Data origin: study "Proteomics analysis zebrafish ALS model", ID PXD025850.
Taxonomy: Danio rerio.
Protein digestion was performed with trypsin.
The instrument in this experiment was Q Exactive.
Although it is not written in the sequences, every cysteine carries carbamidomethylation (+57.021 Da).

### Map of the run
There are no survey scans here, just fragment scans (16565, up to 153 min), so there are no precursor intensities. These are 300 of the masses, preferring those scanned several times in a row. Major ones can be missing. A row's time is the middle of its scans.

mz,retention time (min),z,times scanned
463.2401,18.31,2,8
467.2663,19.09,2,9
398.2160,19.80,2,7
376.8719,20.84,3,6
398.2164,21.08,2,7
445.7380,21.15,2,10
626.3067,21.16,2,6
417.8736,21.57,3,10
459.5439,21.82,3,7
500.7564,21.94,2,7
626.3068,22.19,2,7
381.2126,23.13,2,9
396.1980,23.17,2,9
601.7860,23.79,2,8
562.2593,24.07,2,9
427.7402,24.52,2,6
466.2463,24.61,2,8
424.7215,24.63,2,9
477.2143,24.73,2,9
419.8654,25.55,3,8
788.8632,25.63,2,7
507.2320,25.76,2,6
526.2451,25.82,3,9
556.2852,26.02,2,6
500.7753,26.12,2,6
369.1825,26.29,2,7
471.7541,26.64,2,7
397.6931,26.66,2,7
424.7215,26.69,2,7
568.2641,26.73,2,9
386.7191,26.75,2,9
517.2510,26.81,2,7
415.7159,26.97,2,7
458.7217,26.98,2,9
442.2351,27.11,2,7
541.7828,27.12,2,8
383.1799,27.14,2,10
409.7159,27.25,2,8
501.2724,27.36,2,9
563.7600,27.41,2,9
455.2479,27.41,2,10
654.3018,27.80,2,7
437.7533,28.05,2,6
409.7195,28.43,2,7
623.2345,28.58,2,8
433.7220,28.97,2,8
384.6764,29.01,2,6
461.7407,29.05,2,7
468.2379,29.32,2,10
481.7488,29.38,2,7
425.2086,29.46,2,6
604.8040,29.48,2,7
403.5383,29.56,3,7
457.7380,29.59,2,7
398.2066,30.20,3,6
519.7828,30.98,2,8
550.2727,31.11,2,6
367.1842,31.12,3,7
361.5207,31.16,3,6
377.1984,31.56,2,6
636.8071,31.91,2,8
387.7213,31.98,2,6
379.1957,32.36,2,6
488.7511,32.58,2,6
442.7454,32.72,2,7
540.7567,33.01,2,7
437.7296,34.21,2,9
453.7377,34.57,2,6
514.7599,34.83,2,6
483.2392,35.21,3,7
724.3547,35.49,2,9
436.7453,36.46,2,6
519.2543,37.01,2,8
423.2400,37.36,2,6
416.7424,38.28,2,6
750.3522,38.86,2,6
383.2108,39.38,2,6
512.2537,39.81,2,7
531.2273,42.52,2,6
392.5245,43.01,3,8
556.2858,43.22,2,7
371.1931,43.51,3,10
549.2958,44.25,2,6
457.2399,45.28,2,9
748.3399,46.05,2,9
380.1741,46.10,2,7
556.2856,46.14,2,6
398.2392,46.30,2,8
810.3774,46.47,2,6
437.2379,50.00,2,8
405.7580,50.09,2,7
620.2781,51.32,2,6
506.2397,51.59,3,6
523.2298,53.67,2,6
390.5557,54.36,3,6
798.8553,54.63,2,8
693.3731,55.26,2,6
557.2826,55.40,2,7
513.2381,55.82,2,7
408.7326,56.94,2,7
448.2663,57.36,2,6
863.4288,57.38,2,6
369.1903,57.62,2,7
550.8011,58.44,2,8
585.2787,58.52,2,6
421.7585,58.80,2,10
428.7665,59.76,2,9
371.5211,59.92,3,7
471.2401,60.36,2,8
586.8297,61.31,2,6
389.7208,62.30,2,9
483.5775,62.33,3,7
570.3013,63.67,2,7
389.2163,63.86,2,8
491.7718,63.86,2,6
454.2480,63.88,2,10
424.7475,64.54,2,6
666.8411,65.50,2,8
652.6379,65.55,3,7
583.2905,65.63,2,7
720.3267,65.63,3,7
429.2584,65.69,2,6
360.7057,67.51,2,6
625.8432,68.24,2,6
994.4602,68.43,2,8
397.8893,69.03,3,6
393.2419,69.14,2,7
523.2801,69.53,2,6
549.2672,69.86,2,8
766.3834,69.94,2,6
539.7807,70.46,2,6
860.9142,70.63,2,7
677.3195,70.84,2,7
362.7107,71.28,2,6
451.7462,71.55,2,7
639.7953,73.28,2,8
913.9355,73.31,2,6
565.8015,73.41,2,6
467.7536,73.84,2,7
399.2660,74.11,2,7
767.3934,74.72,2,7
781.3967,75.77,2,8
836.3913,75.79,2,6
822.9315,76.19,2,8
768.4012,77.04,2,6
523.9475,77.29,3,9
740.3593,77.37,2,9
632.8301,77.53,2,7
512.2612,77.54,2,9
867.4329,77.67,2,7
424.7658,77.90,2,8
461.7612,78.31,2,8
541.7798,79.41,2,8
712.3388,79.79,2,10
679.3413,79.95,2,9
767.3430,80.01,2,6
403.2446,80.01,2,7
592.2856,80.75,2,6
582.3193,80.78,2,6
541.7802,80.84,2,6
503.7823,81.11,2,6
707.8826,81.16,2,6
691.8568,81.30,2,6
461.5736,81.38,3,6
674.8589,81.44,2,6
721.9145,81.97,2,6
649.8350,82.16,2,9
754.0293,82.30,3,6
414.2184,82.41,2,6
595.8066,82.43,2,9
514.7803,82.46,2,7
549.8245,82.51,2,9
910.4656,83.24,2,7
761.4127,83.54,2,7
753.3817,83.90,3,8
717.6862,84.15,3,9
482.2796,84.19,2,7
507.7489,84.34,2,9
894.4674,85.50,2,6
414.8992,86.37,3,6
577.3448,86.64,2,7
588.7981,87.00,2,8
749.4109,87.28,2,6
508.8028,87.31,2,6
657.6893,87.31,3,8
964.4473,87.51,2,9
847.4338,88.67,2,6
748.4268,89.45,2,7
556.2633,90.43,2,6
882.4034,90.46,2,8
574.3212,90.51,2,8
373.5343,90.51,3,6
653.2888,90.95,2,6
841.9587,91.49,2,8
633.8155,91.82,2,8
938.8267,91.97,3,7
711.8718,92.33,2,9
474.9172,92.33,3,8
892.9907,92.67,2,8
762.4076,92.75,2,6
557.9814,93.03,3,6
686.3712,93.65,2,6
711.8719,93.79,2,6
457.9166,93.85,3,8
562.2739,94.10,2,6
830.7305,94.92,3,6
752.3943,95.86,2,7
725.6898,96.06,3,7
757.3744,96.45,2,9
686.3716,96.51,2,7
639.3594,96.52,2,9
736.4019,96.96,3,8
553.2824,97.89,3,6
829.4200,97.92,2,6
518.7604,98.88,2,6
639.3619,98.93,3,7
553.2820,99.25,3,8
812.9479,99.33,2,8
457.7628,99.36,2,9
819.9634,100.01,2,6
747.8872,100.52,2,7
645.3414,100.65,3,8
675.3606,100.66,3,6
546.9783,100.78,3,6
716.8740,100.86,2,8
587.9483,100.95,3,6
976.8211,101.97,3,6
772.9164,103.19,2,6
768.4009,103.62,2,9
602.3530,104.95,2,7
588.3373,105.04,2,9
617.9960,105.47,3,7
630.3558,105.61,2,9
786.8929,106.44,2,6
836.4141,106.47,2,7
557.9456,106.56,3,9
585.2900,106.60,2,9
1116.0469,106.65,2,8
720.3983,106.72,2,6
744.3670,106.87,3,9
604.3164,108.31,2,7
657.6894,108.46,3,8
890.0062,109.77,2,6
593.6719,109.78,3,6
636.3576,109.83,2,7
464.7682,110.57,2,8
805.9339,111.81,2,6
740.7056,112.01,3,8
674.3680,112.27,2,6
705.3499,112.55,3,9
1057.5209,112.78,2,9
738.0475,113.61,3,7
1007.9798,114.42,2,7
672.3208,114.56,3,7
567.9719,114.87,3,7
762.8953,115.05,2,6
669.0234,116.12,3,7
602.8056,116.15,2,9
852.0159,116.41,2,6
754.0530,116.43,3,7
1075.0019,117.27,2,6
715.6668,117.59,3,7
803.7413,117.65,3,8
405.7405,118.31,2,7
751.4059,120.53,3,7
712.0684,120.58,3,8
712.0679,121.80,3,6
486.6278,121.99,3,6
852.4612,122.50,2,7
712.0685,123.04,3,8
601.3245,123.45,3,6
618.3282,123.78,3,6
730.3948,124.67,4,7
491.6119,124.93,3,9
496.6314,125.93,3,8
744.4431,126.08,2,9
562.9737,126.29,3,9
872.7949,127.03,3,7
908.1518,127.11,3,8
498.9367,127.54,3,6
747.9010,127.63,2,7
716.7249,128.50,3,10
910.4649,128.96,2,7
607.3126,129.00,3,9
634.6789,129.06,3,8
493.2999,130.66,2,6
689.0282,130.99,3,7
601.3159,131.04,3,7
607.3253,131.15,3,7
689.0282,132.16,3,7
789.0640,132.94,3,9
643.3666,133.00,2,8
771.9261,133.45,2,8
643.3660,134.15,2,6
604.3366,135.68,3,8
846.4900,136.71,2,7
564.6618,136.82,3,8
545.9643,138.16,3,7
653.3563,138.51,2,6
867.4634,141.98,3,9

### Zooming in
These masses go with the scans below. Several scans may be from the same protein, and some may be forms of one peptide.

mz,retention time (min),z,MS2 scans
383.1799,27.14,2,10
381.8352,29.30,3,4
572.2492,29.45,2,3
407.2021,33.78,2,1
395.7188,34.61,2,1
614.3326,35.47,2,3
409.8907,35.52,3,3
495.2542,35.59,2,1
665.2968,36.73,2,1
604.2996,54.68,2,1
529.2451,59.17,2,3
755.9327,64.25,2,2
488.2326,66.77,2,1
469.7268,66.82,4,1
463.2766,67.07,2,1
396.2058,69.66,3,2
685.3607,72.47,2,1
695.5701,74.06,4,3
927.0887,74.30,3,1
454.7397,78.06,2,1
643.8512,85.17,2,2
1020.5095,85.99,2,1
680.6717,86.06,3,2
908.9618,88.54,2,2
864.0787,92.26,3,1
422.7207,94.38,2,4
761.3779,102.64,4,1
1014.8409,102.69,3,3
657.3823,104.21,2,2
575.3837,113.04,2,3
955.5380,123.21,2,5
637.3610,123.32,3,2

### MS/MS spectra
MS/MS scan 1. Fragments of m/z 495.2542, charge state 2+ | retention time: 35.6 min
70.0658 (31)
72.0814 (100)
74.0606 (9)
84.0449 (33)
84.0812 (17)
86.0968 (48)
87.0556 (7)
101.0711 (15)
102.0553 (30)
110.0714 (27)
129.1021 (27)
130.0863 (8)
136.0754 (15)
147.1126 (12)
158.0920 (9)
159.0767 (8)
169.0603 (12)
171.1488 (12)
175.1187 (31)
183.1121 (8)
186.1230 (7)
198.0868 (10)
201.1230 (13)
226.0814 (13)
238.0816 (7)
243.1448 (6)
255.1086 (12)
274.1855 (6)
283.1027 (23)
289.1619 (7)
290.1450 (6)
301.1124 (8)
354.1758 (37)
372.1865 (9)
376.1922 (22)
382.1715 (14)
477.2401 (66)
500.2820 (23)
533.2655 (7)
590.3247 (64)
Interpreted peaks: 175.1187 (y1 +R); 289.1619 (y3 +GG); 376.1922 (y4 +S); 477.2401 (y5 +T); 590.3247 (y6 +I); 301.1124 (b4); 158.0920 (y1-17); 169.0603 (b2-18); 226.0814 (b3-18); 283.1027 (b4-18); 382.1715 (b5-18); 102.0553 (a1); 159.0767 (a2); 72.0814 (imm(V)); 74.0606 (imm(T)); 84.0449 (imm(E-18)); 86.0968 (imm(L/I))
Peptide call: EGGGVITSGGR
Conf.: high, 99%

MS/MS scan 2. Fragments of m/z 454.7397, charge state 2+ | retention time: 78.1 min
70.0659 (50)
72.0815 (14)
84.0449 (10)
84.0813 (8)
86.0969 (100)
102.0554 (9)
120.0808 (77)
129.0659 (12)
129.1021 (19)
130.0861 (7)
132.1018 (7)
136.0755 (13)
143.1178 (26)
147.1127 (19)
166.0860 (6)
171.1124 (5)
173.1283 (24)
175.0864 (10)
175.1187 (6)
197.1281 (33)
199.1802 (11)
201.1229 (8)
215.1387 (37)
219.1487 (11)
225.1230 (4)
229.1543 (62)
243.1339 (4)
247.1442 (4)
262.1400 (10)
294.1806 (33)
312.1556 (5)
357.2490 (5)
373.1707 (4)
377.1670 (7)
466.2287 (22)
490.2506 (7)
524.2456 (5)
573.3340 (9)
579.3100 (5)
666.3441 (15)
Interpreted peaks: 147.1127 (y1 +K); 294.1806 (y2 +F); 466.2287 (y4 +GD); 579.3100 (y5 +L); 666.3441 (y6 +S); 243.1339 (b2 +EI); 129.1021 (y1-18); 130.0861 (y1-17); 225.1230 (b2-18); 312.1556 (b3-18); 102.0554 (a1); 215.1387 (a2); 143.1178 (LG-28 internal); 171.1124 (LG internal); 173.1283 (IS-28 internal); 201.1229 (IS internal); 373.1707 (SLGD internal); 84.0449 (imm(E-18)); 84.0813 (imm(K-17)); 86.0969 (imm(L/I)); 120.0808 (imm(F))
Peptide call: EISLGDFK
Conf.: high, 99%

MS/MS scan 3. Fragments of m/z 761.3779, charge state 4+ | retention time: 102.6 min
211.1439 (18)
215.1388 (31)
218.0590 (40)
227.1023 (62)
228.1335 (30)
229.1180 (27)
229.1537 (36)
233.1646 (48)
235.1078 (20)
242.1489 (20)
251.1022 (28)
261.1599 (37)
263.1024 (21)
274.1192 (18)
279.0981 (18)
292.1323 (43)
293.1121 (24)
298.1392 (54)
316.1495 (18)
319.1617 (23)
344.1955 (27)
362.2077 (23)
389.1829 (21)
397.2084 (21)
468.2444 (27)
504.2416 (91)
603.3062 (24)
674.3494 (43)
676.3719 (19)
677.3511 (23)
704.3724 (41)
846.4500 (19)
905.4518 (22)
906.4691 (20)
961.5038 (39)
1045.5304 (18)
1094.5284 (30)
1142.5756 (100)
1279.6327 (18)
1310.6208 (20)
Interpreted peaks: 319.1617 (y3 +DGK); 504.2416 (y6 +GGA); 603.3062 (y7 +V); 674.3494 (y8 +A); 1045.5304 (y13); 1142.5756 (y14 +P); 1279.6327 (y15 +H); 261.1599 (b2 +LF); 362.2077 (b3 +T); 677.3511 (b6 +LDS); 905.4518 (b8 +LD); 344.1955 (b3-18); 233.1646 (a2); 228.1335 (AVG internal); 242.1489 (AVA internal); 298.1392 (PEA internal); 316.1495 (LDS internal); 397.2084 (PEAV internal); 468.2444 (PEAVA internal)
Peptide call: LFTLDSLDYEPEAVAVHPGGGTVAVGGADGK
Conf.: fairly high, 90%

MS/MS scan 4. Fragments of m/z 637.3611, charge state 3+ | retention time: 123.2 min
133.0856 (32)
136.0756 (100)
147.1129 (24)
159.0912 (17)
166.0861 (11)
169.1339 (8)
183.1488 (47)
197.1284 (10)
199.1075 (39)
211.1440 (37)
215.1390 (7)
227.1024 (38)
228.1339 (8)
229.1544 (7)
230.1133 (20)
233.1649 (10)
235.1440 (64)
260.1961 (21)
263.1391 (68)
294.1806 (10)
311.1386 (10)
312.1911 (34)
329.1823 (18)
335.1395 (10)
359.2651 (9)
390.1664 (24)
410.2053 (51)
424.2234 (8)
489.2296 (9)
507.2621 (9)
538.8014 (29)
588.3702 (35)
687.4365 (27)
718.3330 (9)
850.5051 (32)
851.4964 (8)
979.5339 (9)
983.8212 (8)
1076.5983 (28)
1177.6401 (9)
Interpreted peaks: 147.1129 (y1 +K); 260.1961 (y2 +I); 359.2651 (y3 +V); 588.3702 (y5 +TQ); 687.4365 (y6 +V); 850.5051 (y7 +Y); 979.5339 (y8 +E); 1076.5983 (y9 +P); 538.8014 (y9^2+); 1177.6401 (y10 +T); 263.1391 (b2 +VY); 410.2053 (b3 +F); 235.1440 (a2); 183.1488 (LP-28 internal); 197.1284 (IT-18 internal); 199.1075 (TP internal); 211.1440 (LP internal); 215.1390 (IT internal); 227.1024 (PE internal); 228.1339 (QV internal); 230.1133 (TQ internal); 294.1806 (PIT-18 internal); 311.1386 (YF internal); 312.1911 (PIT internal); 329.1823 (VTQ internal); 390.1664 (PEY internal); 424.2234 (YFL internal); 489.2296 (PEYV internal); 136.0756 (imm(Y))
Peptide call: VYFLPITPEYVTQVIK
Conf.: high, 99%

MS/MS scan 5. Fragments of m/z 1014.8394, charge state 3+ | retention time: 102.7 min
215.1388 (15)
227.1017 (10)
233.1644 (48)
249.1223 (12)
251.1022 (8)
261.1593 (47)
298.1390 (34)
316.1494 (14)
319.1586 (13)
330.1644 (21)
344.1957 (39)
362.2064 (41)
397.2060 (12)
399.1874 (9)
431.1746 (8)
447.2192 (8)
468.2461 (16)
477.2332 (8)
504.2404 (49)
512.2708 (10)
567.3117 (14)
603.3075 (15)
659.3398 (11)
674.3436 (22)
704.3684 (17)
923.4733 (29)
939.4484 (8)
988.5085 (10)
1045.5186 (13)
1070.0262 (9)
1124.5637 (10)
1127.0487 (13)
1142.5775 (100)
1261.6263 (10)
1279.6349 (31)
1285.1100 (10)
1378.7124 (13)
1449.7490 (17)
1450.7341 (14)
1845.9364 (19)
Same neutral mass as scan 3, at another charge and at about the same time. Shared peaks include scan 3's b3, y3, y6, y7, y8, y13, y14 and y15.
Interpreted peaks: 319.1586 (y3 +DGK); 447.2192 (y5 +GA); 504.2404 (y6 +G); 603.3075 (y7 +V); 674.3436 (y8 +A); 988.5085 (y12); 1045.5186 (y13 +G); 1142.5775 (y14 +P); 1279.6349 (y15 +H); 1378.7124 (y16 +V); 1449.7490 (y17 +A); 1845.9364 (y21); 923.4733 (y21^2+); 1127.0487 (y24^2+ +DYE); 261.1593 (b2 +LF); 362.2064 (b3 +T); 1124.5637 (y14-18); 1261.6263 (y15-18); 344.1957 (b3-18); 659.3398 (b6-18); 233.1644 (a2); 215.1388 (TL internal); 227.1017 (EP internal); 249.1223 (FT internal); 298.1390 (PEA internal); 316.1494 (LDS internal); 330.1644 (TLD internal); 397.2060 (PEAV internal); 431.1746 (DSLD internal); 468.2461 (PEAVA internal); 477.2332 (FTLD internal); 567.3117 (PEAVAV internal)
Peptide call: LFTLDSLDYEPEAVAVHPGGGTVAVGGADGK
Conf.: high, 99%

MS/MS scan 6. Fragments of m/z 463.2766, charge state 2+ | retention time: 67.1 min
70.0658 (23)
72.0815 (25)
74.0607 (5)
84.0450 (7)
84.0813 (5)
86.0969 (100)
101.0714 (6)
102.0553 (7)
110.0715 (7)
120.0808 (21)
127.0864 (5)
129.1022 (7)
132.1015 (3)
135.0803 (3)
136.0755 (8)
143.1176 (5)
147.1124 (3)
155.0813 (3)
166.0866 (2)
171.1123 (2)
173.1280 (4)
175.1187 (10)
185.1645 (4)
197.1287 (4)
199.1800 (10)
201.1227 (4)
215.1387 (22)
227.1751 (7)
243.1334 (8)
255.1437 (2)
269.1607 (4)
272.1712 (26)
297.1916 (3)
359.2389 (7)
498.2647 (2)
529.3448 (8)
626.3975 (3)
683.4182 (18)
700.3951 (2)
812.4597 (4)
Interpreted peaks: 175.1187 (y1 +R); 359.2389 (y3 +AL); 529.3448 (y5 +GI); 626.3975 (y6 +P); 683.4182 (y7 +G); 812.4597 (y8 +E); 243.1334 (b2 +LE); 215.1387 (a2); 127.0864 (GP-28 internal); 143.1176 (GI-28 internal); 155.0813 (GP internal); 171.1123 (GI internal); 70.0658 (imm(P)); 84.0450 (imm(E-18)); 86.0969 (imm(L/I)); 102.0553 (imm(E))
Peptide call: LEGPGIALR
Conf.: high, 99%

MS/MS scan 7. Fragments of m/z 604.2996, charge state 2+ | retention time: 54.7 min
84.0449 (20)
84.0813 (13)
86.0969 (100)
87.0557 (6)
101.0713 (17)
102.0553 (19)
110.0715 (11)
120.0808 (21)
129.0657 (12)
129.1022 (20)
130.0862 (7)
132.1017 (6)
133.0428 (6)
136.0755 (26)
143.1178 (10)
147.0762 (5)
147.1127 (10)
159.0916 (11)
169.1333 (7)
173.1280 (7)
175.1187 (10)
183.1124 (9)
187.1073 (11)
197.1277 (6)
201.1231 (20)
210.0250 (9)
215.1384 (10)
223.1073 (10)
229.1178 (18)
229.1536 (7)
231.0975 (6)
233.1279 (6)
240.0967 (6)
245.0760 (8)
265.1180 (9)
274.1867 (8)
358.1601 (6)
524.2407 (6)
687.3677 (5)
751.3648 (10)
Interpreted peaks: 147.1127 (y1 +K); 524.2407 (y4 +M(ox)TE); 751.3648 (y6 +NI); 229.1178 (b2 +ID); 358.1601 (b3 +E); 129.1022 (y1-18); 130.0862 (y1-17); 687.3677 (y6-64); 201.1231 (a2); 84.0449 (imm(E-18)); 84.0813 (imm(K-17)); 86.0969 (imm(L/I)); 87.0557 (imm(N)); 102.0553 (imm(E))
Peptide call: IDEVNIM(ox)TEK
Conf.: high, 99%

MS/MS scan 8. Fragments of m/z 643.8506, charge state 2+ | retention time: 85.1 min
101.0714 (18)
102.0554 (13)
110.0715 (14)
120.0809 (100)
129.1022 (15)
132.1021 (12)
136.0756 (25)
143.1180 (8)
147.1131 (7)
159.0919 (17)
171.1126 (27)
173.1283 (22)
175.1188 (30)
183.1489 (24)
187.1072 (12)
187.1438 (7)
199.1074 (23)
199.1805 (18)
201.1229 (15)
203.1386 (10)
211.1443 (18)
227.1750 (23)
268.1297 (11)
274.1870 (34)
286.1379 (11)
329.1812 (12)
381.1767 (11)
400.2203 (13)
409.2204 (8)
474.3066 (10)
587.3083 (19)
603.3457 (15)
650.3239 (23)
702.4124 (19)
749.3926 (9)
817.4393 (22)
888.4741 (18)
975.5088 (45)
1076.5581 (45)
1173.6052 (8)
Interpreted peaks: 175.1188 (y1 +R); 474.3066 (y4 +SVL); 603.3457 (y5 +E); 702.4124 (y6 +V); 817.4393 (y7 +D); 409.2204 (y7^2+); 888.4741 (y8 +A); 975.5088 (y9 +S); 1076.5581 (y10 +T); 1173.6052 (y11 +P); 587.3083 (y11^2+); 211.1443 (b2 +LP); 400.2203 (y7-18^2+); 183.1489 (a2); 268.1297 (PTS-18 internal); 286.1379 (PTS internal); 102.0554 (imm(E))
Peptide call: LPTSADVESVLR
Conf.: high, 99%

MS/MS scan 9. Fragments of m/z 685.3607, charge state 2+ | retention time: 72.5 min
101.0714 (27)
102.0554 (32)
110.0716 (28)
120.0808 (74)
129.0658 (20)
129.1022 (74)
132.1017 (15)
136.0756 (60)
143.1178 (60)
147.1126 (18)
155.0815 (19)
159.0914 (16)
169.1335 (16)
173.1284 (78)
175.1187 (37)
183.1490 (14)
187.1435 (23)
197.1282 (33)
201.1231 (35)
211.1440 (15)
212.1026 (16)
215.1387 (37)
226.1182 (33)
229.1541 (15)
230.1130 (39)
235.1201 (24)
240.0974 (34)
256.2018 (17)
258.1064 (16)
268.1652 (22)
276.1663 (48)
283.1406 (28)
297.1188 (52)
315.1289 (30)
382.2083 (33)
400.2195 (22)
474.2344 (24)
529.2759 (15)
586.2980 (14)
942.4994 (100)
Interpreted peaks: 175.1187 (y1 +R); 276.1663 (y2 +T); 942.4994 (y9); 258.1064 (b2 +EQ); 315.1289 (b3 +G); 529.2759 (y5-18); 240.0974 (b2-18); 297.1188 (b3-18); 102.0554 (a1); 230.1130 (a2); 268.1652 (GIP internal); 101.0714 (imm(Q))
Peptide call: EQGIPGLQGVDTR
Conf.: fairly high, 90%

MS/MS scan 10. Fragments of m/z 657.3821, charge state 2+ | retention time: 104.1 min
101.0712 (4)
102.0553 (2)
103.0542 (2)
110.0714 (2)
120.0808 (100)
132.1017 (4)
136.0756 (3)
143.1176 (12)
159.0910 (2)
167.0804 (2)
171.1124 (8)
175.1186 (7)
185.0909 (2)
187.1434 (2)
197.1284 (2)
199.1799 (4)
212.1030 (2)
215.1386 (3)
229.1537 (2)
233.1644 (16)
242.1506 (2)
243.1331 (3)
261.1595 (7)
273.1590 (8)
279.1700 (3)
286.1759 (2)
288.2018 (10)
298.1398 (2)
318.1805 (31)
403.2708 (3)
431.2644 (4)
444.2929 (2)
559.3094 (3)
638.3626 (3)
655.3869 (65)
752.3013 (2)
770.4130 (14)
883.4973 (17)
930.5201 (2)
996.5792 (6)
Interpreted peaks: 175.1186 (y1 +R); 444.2929 (y4 +GIV); 655.3869 (y6 +PN); 770.4130 (y7 +D); 883.4973 (y8 +I); 996.5792 (y9 +I); 171.1124 (b2 +GL); 318.1805 (b3 +F); 431.2644 (b4 +I); 638.3626 (y6-17); 143.1176 (a2); 403.2708 (a4); 212.1030 (PN internal); 233.1644 (LF-28 internal); 261.1595 (LF internal); 120.0808 (imm(F))
Peptide call: GLFIIDPNGIVR
Conf.: high, 98%

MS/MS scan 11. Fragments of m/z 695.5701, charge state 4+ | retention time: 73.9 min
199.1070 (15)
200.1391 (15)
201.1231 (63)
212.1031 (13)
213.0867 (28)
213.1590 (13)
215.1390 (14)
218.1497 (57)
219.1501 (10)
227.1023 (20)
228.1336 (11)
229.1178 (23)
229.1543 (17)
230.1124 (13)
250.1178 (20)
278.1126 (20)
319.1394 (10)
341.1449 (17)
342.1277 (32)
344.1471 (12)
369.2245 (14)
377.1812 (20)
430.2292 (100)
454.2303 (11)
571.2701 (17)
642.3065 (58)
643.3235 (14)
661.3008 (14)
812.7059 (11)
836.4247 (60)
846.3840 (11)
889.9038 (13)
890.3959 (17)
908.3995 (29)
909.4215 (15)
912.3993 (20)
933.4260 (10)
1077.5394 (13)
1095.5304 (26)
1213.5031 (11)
Interpreted peaks: 218.1497 (y2 +AK); 430.2292 (y4 +PD); 642.3065 (y6 +PD); 1095.5304 (y10); 933.4260 (y16^2+); 812.7059 (y21^3+); 229.1178 (b2 +ID); 344.1471 (b3 +D); 200.1391 (y2-18); 201.1231 (a2); 199.1070 (PE-28 internal); 213.0867 (DP internal); 227.1023 (PE internal); 228.1336 (NI internal); 341.1449 (PEN internal); 342.1277 (DPE internal); 454.2303 (PENI internal); 571.2701 (PEDTK internal)
Peptide call: IDDPEDTKPEDWDKPENIPDPDAK
Conf.: fairly high, 90%

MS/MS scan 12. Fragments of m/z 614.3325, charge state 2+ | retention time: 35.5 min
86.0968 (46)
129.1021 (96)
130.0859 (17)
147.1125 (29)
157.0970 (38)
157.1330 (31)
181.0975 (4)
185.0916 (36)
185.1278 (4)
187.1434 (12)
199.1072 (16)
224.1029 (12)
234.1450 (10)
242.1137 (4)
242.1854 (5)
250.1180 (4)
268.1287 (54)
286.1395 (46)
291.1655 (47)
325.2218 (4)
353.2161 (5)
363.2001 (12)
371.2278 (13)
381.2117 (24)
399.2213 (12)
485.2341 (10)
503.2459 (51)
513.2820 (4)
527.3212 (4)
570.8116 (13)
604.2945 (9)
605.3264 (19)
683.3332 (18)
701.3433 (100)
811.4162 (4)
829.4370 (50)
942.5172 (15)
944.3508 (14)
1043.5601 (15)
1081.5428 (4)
Interpreted peaks: 147.1125 (y1 +K); 234.1450 (y2 +S); 291.1655 (y3 +G); 503.2459 (y5 +PD); 604.2945 (y6 +T); 701.3433 (y7 +P); 829.4370 (y8 +K); 942.5172 (y9 +I); 1043.5601 (y10 +T); 570.8116 (y11^2+ +P); 185.0916 (b2 +SP); 286.1395 (b3 +T); 399.2213 (b4 +I); 527.3212 (b5 +K); 1081.5428 (b11); 129.1021 (y1-18); 130.0859 (y1-17); 485.2341 (y5-18); 683.3332 (y7-18); 811.4162 (y8-18); 513.2820 (y10-18^2+); 268.1287 (b3-18); 381.2117 (b4-18); 157.0970 (a2); 371.2278 (a4); 605.3264 (precursor-18^2+); 181.0975 (PT-18 internal); 199.1072 (PT internal); 242.1854 (IK internal); 86.0968 (imm(L/I))
Peptide call: SPTIKPTPDGSK
Conf.: high, 99%

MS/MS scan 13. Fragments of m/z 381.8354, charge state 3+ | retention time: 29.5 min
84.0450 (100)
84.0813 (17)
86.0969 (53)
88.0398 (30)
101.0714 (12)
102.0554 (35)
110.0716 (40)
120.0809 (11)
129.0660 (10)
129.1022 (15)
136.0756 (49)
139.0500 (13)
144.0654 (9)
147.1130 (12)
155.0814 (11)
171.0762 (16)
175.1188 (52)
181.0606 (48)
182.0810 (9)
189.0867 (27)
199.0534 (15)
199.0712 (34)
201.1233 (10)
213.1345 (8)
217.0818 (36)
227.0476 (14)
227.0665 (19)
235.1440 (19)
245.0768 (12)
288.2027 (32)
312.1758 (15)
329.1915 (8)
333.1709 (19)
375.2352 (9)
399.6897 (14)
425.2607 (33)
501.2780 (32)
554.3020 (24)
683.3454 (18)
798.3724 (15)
Interpreted peaks: 175.1188 (y1 +R); 288.2027 (y2 +L); 425.2607 (y3 +H); 213.1345 (y3^2+); 554.3020 (y4 +E); 683.3454 (y5 +E); 798.3724 (y6 +D); 399.6897 (y6^2+); 245.0768 (b2 +ED); 333.1709 (y5-18^2+); 227.0665 (b2-18); 102.0554 (a1); 217.0818 (a2); 84.0450 (imm(E-18)); 86.0969 (imm(L/I)); 88.0398 (imm(D)); 110.0716 (imm(H))
Peptide call: EDTDEEHLR
Conf.: high, 99%

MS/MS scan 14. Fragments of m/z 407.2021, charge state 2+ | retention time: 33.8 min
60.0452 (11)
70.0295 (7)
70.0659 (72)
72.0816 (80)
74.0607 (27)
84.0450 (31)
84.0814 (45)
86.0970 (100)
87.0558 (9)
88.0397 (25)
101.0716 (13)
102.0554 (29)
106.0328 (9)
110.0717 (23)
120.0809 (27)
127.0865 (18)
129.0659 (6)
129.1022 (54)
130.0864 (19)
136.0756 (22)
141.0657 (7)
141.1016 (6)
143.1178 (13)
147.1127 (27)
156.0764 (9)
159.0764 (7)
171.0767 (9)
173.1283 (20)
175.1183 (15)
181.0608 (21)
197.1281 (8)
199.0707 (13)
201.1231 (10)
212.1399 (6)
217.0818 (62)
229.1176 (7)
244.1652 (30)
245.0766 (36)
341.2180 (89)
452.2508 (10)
Interpreted peaks: 147.1127 (y1 +K); 244.1652 (y2 +P); 341.2180 (y3 +P); 245.0766 (b2 +ED); 129.1022 (y1-18); 130.0864 (y1-17); 452.2508 (y4-18); 102.0554 (a1); 217.0818 (a2); 201.1231 (VE-28 internal); 229.1176 (VE internal); 70.0659 (imm(P)); 72.0816 (imm(V)); 84.0450 (imm(E-18)); 84.0814 (imm(K-17)); 88.0397 (imm(D))
Peptide call: EDVEPPK
Conf.: high, 98%

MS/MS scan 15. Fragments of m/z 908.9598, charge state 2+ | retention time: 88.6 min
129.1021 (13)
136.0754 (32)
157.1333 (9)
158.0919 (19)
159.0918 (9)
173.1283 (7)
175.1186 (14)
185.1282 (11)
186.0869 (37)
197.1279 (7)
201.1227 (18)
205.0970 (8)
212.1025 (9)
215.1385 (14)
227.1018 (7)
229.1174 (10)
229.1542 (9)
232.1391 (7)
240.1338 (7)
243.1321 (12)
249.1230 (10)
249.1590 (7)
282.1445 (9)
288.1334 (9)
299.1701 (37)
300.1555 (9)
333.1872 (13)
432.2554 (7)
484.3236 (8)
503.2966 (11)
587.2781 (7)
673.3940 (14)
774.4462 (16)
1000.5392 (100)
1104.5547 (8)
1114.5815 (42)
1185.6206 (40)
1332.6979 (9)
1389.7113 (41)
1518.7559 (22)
Interpreted peaks: 175.1186 (y1 +R); 232.1391 (y2 +G); 333.1872 (y3 +T); 432.2554 (y4 +V); 503.2966 (y5 +A); 673.3940 (y7 +GL); 774.4462 (y8 +T); 1000.5392 (y10 +PE); 1114.5815 (y11 +N); 1185.6206 (y12 +A); 1332.6979 (y13 +F); 1389.7113 (y14 +G); 1518.7559 (y15 +E); 186.0869 (b2 +NA); 299.1701 (b3 +L); 282.1445 (b3-17); 158.0919 (a2); 157.1333 (AL-28 internal); 173.1283 (VT-28 internal); 185.1282 (AL internal); 201.1227 (VT internal); 205.0970 (GF internal); 212.1025 (NP internal); 215.1385 (LE-28 internal); 227.1018 (PE internal); 243.1321 (LE internal); 300.1555 (LEG internal)
Peptide call: NALEGFANPETGLAVTGR
Conf.: high, 99%

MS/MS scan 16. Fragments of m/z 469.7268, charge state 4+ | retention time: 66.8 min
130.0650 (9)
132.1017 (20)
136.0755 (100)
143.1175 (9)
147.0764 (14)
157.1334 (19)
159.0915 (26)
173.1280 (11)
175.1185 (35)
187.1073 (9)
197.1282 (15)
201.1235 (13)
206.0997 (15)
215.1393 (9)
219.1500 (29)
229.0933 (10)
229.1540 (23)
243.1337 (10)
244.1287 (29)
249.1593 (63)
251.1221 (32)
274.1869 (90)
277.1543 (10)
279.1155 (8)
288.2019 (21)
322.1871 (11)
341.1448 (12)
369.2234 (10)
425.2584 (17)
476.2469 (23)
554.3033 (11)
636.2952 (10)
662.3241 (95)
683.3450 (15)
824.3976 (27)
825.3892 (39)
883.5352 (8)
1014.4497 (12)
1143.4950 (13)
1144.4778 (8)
Against scan 13, this peptide measures about 732.39 Da heavier. The peaks in common include scan 13's y1, y2, y3, y4 and y5.
Interpreted peaks: 175.1185 (y1 +R); 288.2019 (y2 +L); 425.2584 (y3 +H); 554.3033 (y4 +E); 683.3450 (y5 +E); 1014.4497 (y8 +DTD); 1143.4950 (y9 +E); 636.2952 (y10^2+ +K); 279.1155 (b2 +MF); 251.1221 (a2)
Peptide call: MFVGGIKEDTDEEHLR
Conf.: high, 99%

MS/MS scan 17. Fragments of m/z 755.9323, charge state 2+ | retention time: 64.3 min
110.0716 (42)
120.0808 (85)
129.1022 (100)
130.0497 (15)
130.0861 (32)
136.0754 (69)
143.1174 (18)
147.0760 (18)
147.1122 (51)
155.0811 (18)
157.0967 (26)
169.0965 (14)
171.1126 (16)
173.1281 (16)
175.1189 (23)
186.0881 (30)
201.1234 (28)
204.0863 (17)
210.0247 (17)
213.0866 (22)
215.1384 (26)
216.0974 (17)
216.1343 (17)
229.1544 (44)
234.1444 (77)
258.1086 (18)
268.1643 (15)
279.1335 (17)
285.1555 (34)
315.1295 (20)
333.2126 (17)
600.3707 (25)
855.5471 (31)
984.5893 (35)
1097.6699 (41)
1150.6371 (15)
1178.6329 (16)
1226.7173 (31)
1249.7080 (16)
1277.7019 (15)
Interpreted peaks: 147.1122 (y1 +K); 234.1444 (y2 +S); 333.2126 (y3 +V); 600.3707 (y6 +PGI); 855.5471 (y8 +VR); 984.5893 (y9 +E); 1097.6699 (y10 +L); 1226.7173 (y11 +E); 157.0967 (b2 +VG); 285.1555 (b3 +Q); 1178.6329 (b11); 1277.7019 (b12 +V); 130.0861 (y1-17); 216.1343 (y2-18); 129.1022 (a2); 143.1174 (GI-28 internal); 155.0811 (PG internal); 171.1126 (GI internal); 186.0881 (GQ internal); 258.1086 (QE internal); 268.1643 (PGI internal); 315.1295 (GQE internal)
Peptide call: VGQELEVRPGIVSK
Conf.: high, 99%

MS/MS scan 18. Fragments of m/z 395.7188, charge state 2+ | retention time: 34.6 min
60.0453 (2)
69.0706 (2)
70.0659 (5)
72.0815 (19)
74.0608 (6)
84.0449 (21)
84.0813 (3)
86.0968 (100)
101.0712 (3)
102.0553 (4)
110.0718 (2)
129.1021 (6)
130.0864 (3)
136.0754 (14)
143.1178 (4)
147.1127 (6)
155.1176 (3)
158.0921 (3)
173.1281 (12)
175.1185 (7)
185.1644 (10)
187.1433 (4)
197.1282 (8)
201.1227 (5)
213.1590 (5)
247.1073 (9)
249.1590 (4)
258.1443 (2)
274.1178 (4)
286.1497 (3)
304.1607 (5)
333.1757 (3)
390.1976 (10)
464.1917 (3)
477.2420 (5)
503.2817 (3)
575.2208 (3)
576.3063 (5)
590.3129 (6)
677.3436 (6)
Interpreted peaks: 147.1127 (y1 +K); 333.1757 (y3 +GE); 390.1976 (y4 +G); 503.2817 (y5 +L); 590.3129 (y6 +S); 677.3436 (y7 +S); 201.1227 (b2 +LS); 129.1021 (y1-18); 130.0864 (y1-17); 258.1443 (y2-18); 173.1281 (a2); 60.0453 (imm(S)); 84.0449 (imm(E-18)); 84.0813 (imm(K-17)); 86.0968 (imm(L/I)); 102.0553 (imm(E))
Peptide call: LSSLGGEK
Conf.: high, 99%

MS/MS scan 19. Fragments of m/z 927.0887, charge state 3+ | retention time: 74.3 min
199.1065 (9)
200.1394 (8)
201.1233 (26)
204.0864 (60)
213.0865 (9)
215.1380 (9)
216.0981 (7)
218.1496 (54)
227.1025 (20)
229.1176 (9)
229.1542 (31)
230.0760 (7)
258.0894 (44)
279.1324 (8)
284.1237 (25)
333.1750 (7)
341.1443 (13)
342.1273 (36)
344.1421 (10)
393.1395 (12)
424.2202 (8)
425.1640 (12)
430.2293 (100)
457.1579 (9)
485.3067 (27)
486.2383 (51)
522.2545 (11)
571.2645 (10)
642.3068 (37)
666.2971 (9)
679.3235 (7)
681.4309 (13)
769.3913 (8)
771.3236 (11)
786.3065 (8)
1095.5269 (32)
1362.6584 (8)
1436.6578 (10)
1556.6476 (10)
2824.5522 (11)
The same neutral mass as scan 11, in a different charge state and at about the same time. The peaks in common include that scan's b2, b3, y2, y4, y6 and y10.
Interpreted peaks: 218.1496 (y2 +AK); 333.1750 (y3 +D); 430.2293 (y4 +P); 642.3068 (y6 +PD); 1095.5269 (y10); 229.1176 (b2 +ID); 344.1421 (b3 +D); 786.3065 (b7); 1556.6476 (b13); 200.1394 (y2-18); 201.1233 (a2); 284.1237 (PDA internal); 341.1443 (PEN internal); 342.1273 (DPE internal); 425.1640 (PDPD internal); 457.1579 (DDPE internal); 771.3236 (PEDWDK internal)
Peptide call: IDDPEDTKPEDWDKPENIPDPDAK
Conf.: fairly high, 90%

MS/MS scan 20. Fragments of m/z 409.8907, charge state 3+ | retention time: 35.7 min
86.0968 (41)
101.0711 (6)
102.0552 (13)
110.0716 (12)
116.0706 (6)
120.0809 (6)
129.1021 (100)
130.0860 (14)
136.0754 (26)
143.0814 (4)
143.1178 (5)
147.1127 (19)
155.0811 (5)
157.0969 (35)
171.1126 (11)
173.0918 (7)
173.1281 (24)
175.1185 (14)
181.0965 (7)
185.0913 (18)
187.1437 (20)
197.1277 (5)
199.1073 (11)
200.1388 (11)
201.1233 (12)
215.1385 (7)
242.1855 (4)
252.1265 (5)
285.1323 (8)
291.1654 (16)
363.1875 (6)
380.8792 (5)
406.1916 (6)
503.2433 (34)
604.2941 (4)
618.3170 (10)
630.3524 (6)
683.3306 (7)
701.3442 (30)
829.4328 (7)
Same neutral mass as scan 12, at another charge and at about the same time. Shared peaks include scan 12's b2, y1, y3, y5, y6, y7 and y8.
Interpreted peaks: 147.1127 (y1 +K); 291.1654 (y3 +GS); 406.1916 (y4 +D); 503.2433 (y5 +P); 252.1265 (y5^2+); 604.2941 (y6 +T); 701.3442 (y7 +P); 829.4328 (y8 +K); 380.8792 (y11^3+ +PTI); 185.0913 (b2 +SP); 129.1021 (y1-18); 130.0860 (y1-17); 683.3306 (y7-18); 157.0969 (a2); 171.1126 (PT-28 internal); 181.0965 (PT-18 internal); 187.1437 (TI-28 internal); 197.1277 (TI-18 internal); 199.1073 (PT internal); 215.1385 (TI internal); 242.1855 (IK internal); 86.0968 (imm(L/I))
Peptide call: SPTIKPTPDGSK
Conf.: high, 99%

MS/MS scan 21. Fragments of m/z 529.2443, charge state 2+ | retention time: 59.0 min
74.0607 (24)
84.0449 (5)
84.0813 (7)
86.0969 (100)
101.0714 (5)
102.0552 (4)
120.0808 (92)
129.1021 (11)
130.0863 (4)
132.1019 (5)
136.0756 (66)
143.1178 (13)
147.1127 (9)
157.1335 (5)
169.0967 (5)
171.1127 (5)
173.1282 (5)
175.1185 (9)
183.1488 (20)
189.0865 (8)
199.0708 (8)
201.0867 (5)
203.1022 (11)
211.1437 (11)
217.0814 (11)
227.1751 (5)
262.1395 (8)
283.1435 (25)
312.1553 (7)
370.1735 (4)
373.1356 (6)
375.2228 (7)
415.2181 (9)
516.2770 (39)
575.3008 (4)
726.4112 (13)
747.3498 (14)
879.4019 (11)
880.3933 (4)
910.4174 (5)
Interpreted peaks: 147.1127 (y1 +K); 262.1395 (y2 +D); 375.2228 (y3 +L); 575.3008 (y5 +AE); 747.3498 (y7 +GD); 910.4174 (y8 +Y); 129.1021 (y1-18); 130.0863 (y1-17); 283.1435 (a2); 201.0867 (AE internal); 373.1356 (GDAE internal); 84.0449 (imm(E-18)); 84.0813 (imm(K-17)); 86.0969 (imm(L/I)); 102.0552 (imm(E)); 120.0808 (imm(F)); 136.0756 (imm(Y))
Peptide call: FYGDAELDK
Conf.: high, 99%

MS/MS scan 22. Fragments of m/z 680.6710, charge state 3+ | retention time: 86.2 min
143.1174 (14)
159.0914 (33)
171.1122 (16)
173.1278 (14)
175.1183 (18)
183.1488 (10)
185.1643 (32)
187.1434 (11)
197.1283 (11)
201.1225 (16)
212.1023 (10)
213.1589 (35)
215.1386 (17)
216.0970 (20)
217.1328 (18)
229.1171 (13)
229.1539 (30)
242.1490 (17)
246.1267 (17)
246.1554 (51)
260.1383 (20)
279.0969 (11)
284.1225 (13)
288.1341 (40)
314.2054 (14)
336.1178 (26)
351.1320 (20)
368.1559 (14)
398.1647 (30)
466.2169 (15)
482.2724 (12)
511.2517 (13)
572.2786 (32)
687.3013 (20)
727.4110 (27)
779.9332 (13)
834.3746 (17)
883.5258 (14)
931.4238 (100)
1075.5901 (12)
Interpreted peaks: 175.1183 (y1 +R); 246.1554 (y2 +A); 572.2786 (y5 +NPD); 687.3013 (y6 +D); 834.3746 (y7 +F); 931.4238 (y8 +P); 466.2169 (y8^2+); 213.1589 (b2 +LV); 185.1643 (a2); 284.1225 (PAD internal); 398.1647 (PADN internal); 511.2517 (PADNI internal)
Peptide call: LVVEGTPADNIPFDNPDAR
Conf.: fairly high, 90%

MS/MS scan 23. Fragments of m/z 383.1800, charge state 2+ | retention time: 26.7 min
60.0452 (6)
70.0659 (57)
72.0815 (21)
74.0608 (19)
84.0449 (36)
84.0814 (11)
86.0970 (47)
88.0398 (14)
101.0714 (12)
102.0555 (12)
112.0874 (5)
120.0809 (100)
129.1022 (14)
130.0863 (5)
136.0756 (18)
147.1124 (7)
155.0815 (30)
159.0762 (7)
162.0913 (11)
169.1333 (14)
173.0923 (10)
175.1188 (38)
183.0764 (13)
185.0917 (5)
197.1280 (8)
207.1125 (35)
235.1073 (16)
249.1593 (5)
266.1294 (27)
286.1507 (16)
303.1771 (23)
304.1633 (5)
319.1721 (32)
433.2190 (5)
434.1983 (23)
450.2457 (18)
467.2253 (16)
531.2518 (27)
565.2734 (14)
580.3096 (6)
Interpreted peaks: 175.1188 (y1 +R); 319.1721 (y3 +GS); 434.1983 (y4 +D); 531.2518 (y5 +P); 266.1294 (y5^2+); 235.1073 (b2 +FS); 207.1125 (a2); 304.1633 (a3); 185.0917 (SP internal); 60.0452 (imm(S)); 70.0659 (imm(P)); 88.0398 (imm(D)); 112.0874 (imm(R-17)); 120.0809 (imm(F))
Peptide call: FSPDGSR
Conf.: fairly high, 85%
Competing matches: something unlisted [very low, 15%]

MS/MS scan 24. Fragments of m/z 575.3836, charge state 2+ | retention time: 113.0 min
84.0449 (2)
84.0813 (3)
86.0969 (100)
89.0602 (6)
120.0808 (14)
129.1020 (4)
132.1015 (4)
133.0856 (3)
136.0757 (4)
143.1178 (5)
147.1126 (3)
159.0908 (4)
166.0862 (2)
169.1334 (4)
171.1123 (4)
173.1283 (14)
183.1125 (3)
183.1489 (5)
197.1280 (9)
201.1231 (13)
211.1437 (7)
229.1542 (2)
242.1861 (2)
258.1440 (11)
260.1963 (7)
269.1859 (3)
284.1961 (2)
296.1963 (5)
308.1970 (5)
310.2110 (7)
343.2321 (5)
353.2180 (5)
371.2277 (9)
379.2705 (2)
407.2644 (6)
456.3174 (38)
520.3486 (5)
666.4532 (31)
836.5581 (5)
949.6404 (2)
Interpreted peaks: 147.1126 (y1 +K); 260.1963 (y2 +L); 456.3174 (y4 +PV); 666.4532 (y6 +PL); 836.5581 (y8 +GI); 949.6404 (y9 +L); 201.1231 (b2 +LS); 371.2277 (b4 +LG); 129.1020 (y1-18); 242.1861 (y2-18); 183.1125 (b2-18); 296.1963 (b3-18); 353.2180 (b4-18); 173.1283 (a2); 343.2321 (a4); 143.1178 (LG-28 internal); 169.1334 (PV-28 internal); 171.1123 (LG internal); 183.1489 (IP-28 internal); 197.1280 (PV internal); 211.1437 (IP internal); 258.1440 (SLG internal); 284.1961 (LGI internal); 308.1970 (PLP internal); 310.2110 (LPV internal); 407.2644 (PLPV internal); 520.3486 (PLPVL internal); 84.0813 (imm(K-17)); 86.0969 (imm(L/I))
Peptide call: LSLGIPLPVLK
Conf.: high, 99%

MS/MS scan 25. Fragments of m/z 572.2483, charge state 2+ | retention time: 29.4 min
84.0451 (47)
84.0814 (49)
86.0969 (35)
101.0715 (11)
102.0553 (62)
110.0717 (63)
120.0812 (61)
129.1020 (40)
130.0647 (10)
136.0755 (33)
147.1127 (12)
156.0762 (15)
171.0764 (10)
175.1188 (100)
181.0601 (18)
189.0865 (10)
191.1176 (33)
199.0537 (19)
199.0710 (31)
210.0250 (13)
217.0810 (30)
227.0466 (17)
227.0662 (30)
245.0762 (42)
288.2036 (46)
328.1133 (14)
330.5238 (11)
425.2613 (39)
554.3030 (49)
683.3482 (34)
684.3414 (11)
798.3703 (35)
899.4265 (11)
Same neutral mass as scan 13, at another charge and at about the same time. Recurring here: that scan's b2, y1, y2, y3, y4, y5 and y6.
Interpreted peaks: 175.1188 (y1 +R); 288.2036 (y2 +L); 425.2613 (y3 +H); 554.3030 (y4 +E); 683.3482 (y5 +E); 798.3703 (y6 +D); 899.4265 (y7 +T); 245.0762 (b2 +ED); 227.0662 (b2-18); 328.1133 (b3-18); 102.0553 (a1); 217.0810 (a2); 84.0451 (imm(E-18)); 86.0969 (imm(L/I)); 110.0717 (imm(H))
Peptide call: EDTDEEHLR
Conf.: high, 99%

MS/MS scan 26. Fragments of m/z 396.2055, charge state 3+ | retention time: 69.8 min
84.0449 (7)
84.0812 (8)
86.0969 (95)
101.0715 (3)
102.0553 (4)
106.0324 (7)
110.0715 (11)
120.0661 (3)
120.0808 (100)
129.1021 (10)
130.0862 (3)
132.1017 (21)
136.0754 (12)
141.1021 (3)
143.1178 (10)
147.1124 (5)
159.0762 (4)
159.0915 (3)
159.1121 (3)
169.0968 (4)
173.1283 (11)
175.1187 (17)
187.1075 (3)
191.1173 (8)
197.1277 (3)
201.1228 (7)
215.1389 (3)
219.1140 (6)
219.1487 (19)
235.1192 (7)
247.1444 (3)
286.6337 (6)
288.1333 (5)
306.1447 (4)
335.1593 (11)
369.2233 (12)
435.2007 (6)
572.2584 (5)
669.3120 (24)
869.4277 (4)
Interpreted peaks: 175.1187 (y1 +R); 435.2007 (y3 +ME); 572.2584 (y4 +H); 286.6337 (y4^2+); 669.3120 (y5 +P); 335.1593 (y5^2+); 869.4277 (y7 +SL); 247.1444 (b2 +VF); 219.1487 (a2); 159.0762 (AS internal); 173.1283 (SL-28 internal); 191.1173 (FA-28 internal); 201.1228 (SL internal); 219.1140 (FA internal); 235.1192 (PH internal); 288.1333 (FAS-18 internal); 306.1447 (FAS internal); 84.0449 (imm(E-18)); 86.0969 (imm(L/I)); 102.0553 (imm(E)); 110.0715 (imm(H)); 120.0808 (imm(F))
Peptide call: VFASLPHMER
Conf.: high, 99%

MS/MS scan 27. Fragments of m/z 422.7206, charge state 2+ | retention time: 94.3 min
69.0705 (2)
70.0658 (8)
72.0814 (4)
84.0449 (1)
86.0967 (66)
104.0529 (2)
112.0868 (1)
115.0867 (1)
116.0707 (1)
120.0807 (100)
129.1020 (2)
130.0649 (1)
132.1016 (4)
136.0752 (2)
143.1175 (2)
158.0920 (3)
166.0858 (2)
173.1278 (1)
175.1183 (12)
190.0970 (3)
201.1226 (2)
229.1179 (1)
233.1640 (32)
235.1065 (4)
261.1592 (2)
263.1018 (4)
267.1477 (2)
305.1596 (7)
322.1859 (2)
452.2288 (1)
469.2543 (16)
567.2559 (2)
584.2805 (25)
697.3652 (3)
Interpreted peaks: 697.3652 (y6); 261.1592 (b2 +FL); 584.2805 (b5 +GHE); 129.1020 (y1-18); 567.2559 (y5-17); 233.1640 (a2); 84.0449 (imm(E-18)); 86.0967 (imm(L/I)); 120.0807 (imm(F))
Peptide call: FLGHENK
Conf.: medium, 75%
Competing matches: something unlisted [very low, 25%]

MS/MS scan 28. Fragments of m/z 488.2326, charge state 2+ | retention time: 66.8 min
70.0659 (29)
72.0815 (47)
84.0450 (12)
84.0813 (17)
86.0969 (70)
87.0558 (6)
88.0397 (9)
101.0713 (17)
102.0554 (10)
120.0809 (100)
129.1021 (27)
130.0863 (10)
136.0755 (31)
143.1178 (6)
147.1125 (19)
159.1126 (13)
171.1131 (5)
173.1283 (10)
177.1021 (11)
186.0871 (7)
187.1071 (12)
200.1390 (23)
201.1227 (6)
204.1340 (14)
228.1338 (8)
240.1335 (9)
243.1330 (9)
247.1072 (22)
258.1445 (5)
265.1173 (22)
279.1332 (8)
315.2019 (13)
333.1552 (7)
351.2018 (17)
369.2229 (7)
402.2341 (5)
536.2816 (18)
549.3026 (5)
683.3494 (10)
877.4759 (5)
Interpreted peaks: 147.1125 (y1 +K); 204.1340 (y2 +G); 351.2018 (y3 +F); 240.1335 (y4^2+ +Q); 536.2816 (y5 +G); 683.3494 (y6 +F); 129.1021 (y1-18); 130.0863 (y1-17); 187.1071 (y2-17); 102.0554 (a1); 265.1173 (a2); 333.1552 (FGQ internal); 84.0450 (imm(E-18)); 84.0813 (imm(K-17)); 101.0713 (imm(Q)); 120.0809 (imm(F)); 136.0755 (imm(Y))
Peptide call: EYFGQFGK
Conf.: high, 99%
Looks chimeric with: VSLQFSPAK/2 at m/z 488.78, with 315.2019 (y3); 402.2341 (y4); 549.3026 (y5); 877.4759 (y8)

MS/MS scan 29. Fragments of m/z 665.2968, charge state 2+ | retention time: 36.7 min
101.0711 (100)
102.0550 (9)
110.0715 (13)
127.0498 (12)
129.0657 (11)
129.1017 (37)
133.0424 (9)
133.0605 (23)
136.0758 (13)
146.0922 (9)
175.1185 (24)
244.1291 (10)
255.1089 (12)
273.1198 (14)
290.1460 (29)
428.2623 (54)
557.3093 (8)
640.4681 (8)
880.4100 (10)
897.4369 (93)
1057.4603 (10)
Interpreted peaks: 175.1185 (y1 +R); 428.2623 (y4 +PGV); 557.3093 (y5 +E); 897.4369 (y8 +PNE); 1057.4603 (y9 +C); 273.1198 (b3 +GSQ); 880.4100 (y8-17); 127.0498 (b2-18); 255.1089 (b3-18); 101.0711 (imm(Q)); 102.0550 (imm(E)); 133.0424 (imm(C(cam)))
Peptide call: GSQCPNEEPGVR
Conf.: fairly high, 90%

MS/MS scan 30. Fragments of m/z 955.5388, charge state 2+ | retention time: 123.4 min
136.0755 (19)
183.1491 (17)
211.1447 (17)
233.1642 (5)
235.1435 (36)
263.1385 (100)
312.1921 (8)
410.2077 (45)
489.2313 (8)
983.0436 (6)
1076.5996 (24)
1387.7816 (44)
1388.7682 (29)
Same neutral mass as scan 4, at another charge and at about the same time. Shared peaks include that scan's b2, b3 and y9.
Interpreted peaks: 1076.5996 (y9); 1387.7816 (y12 +PIT); 263.1385 (b2 +VY); 410.2077 (b3 +F); 235.1435 (a2); 183.1491 (LP-28 internal); 211.1447 (LP internal); 312.1921 (PIT internal); 489.2313 (PEYV internal); 136.0755 (imm(Y))
Peptide call: VYFLPITPEYVTQVIK
Conf.: fairly high, 90%

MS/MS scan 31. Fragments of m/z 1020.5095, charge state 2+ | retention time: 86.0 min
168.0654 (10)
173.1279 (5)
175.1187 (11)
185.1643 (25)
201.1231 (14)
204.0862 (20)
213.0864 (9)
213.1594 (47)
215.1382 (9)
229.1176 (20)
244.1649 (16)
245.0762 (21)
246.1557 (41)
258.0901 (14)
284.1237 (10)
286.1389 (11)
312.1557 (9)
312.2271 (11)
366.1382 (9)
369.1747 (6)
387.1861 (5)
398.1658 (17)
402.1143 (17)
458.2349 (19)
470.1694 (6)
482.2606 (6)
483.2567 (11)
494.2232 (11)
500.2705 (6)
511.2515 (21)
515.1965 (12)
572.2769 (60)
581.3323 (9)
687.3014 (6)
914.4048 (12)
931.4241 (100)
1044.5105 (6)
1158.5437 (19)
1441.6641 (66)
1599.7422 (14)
Same neutral mass as scan 22, at another charge and at about the same time. Recurring here: scan 22's b2, y1, y2, y5, y6 and y8.
Interpreted peaks: 175.1187 (y1 +R); 246.1557 (y2 +A); 458.2349 (y4 +PD); 572.2769 (y5 +N); 687.3014 (y6 +D); 931.4241 (y8 +PF); 1044.5105 (y9 +I); 1158.5437 (y10 +N); 1441.6641 (y13 +PAD); 1599.7422 (y15 +GT); 213.1594 (b2 +LV); 312.2271 (b3 +V); 914.4048 (y8-17); 581.3323 (b6-18); 185.1643 (a2); 201.1231 (VE-28 internal); 213.0864 (PD internal); 229.1176 (VE internal); 284.1237 (PAD internal); 286.1389 (VEG internal); 387.1861 (VEGT internal); 398.1658 (PADN internal); 511.2515 (PADNI internal)
Peptide call: LVVEGTPADNIPFDNPDAR
Conf.: high, 99%

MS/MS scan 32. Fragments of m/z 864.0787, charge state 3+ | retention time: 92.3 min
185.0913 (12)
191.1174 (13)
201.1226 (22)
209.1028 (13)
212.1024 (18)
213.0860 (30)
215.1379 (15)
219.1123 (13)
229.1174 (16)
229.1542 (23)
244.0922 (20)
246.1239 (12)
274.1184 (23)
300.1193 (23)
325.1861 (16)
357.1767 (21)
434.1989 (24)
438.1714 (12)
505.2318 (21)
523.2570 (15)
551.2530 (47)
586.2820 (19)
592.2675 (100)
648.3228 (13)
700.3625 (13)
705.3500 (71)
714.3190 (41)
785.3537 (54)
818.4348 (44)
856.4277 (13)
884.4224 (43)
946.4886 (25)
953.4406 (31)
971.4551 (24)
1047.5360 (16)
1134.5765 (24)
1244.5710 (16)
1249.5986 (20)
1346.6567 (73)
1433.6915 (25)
Interpreted peaks: 434.1989 (y4); 505.2318 (y5 +A); 592.2675 (y6 +S); 705.3500 (y7 +I); 818.4348 (y8 +L); 946.4886 (y9 +Q); 1047.5360 (y10 +T); 1134.5765 (y11 +S); 1249.5986 (y12 +D); 1346.6567 (y13 +P); 1433.6915 (y14 +S); 209.1028 (b2 +AH); 438.1714 (b5 +DGG); 551.2530 (b6 +I); 714.3190 (b7 +Y); 785.3537 (b8 +A); 884.4224 (b9 +V); 971.4551 (b10 +S); 1244.5710 (b12 +WS); 953.4406 (b10-18); 523.2570 (a6); 856.4277 (a9); 185.0913 (SP internal); 201.1226 (IS internal); 213.0860 (PD internal); 246.1239 (SW-28 internal); 274.1184 (SW internal); 300.1193 (SPD internal)
Peptide call: AHDGGIYAVSWSPDSTQLISASGDR
Conf.: high, 99%

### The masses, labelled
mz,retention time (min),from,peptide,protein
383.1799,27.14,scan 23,FSPDGSR,wdr1
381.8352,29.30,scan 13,EDTDEEHLR,hnrnpa1a
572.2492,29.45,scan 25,EDTDEEHLR,hnrnpa1a
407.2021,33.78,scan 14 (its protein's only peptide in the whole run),EDVEPPK,map7b (rests on one peptide)
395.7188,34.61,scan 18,LSSLGGEK,wdr1
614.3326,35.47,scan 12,SPTIKPTPDGSK,prdx3
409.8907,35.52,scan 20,SPTIKPTPDGSK,prdx3
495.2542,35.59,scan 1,EGGGVITSGGR,gart
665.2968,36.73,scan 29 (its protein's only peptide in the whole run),GSQCPNEEPGVR,ncana (rests on one peptide)
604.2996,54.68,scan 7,IDEVNIM(ox)TEK,hnrnpa1a
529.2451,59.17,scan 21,FYGDAELDK,calr3a
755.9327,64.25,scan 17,VGQELEVRPGIVSK,eif2s3
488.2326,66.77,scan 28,EYFGQFGK,hnrnpa1a
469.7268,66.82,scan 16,MFVGGIKEDTDEEHLR,hnrnpa1a
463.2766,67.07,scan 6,LEGPGIALR,prdx3
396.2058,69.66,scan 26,VFASLPHMER,wdr1
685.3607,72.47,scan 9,EQGIPGLQGVDTR,cad
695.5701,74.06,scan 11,IDDPEDTKPEDWDKPENIPDPDAK,calr3a
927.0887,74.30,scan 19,IDDPEDTKPEDWDKPENIPDPDAK,calr3a
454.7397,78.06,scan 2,EISLGDFK,prdx3
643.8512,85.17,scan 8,LPTSADVESVLR,tyr
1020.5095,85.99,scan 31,LVVEGTPADNIPFDNPDAR,cad
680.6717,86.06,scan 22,LVVEGTPADNIPFDNPDAR,cad
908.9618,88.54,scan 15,NALEGFANPETGLAVTGR,tyr
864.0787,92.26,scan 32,AHDGGIYAVSWSPDSTQLISASGDR,wdr1
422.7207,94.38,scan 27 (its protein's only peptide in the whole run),FLGHENK (uncertain),"ano7, if the peptide is right (rests on one peptide)"
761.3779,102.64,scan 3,LFTLDSLDYEPEAVAVHPGGGTVAVGGADGK,wdr1
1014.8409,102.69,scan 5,LFTLDSLDYEPEAVAVHPGGGTVAVGGADGK,wdr1
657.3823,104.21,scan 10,GLFIIDPNGIVR,prdx3
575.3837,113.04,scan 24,LSLGIPLPVLK,cad
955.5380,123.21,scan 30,VYFLPITPEYVTQVIK,cad
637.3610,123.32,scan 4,VYFLPITPEYVTQVIK,cad

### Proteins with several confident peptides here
- Scans 2, 6, 10, 12 and 20: 4 peptides of Thioredoxin-dependent peroxide reductase, mitochondrial (prdx3, Q5BJB9). These scans cover residues 79-86, 171-191 and 232-243 of its 250 residues.
- Scans 3, 5, 18, 23, 26 and 32: 5 peptides of WD repeat domain 1 (wdr1, Q7ZVQ3). These scans cover residues 8-17, 197-203, 224-256 and 438-468 of its 606 residues.
- Scans 4, 9, 22, 24, 30 and 31: 4 peptides of Multifunctional protein CAD (cad, A0A8M3AL15). These scans cover residues 114-126, 142-160, 452-467 and 711-721 of its 2256 residues.
- Scans 7, 13, 16, 25 and 28: 4 peptides of Heterogeneous nuclear ribonucleoprotein A1a isoform X1 (hnrnpa1a, A0A8M9QHJ0). These scans cover residues 131-164 of its 417 residues.
- Scans 8 and 15: 2 peptides of Tyrosinase (tyr, A0A8M1PAD4). These scans cover residues 314-325 and 344-361 of its 535 residues.
- Scans 11, 19 and 21: 2 peptides of Calreticulin (calr3a, Q6PE26). These scans cover residues 56-64 and 225-248 of its 418 residues.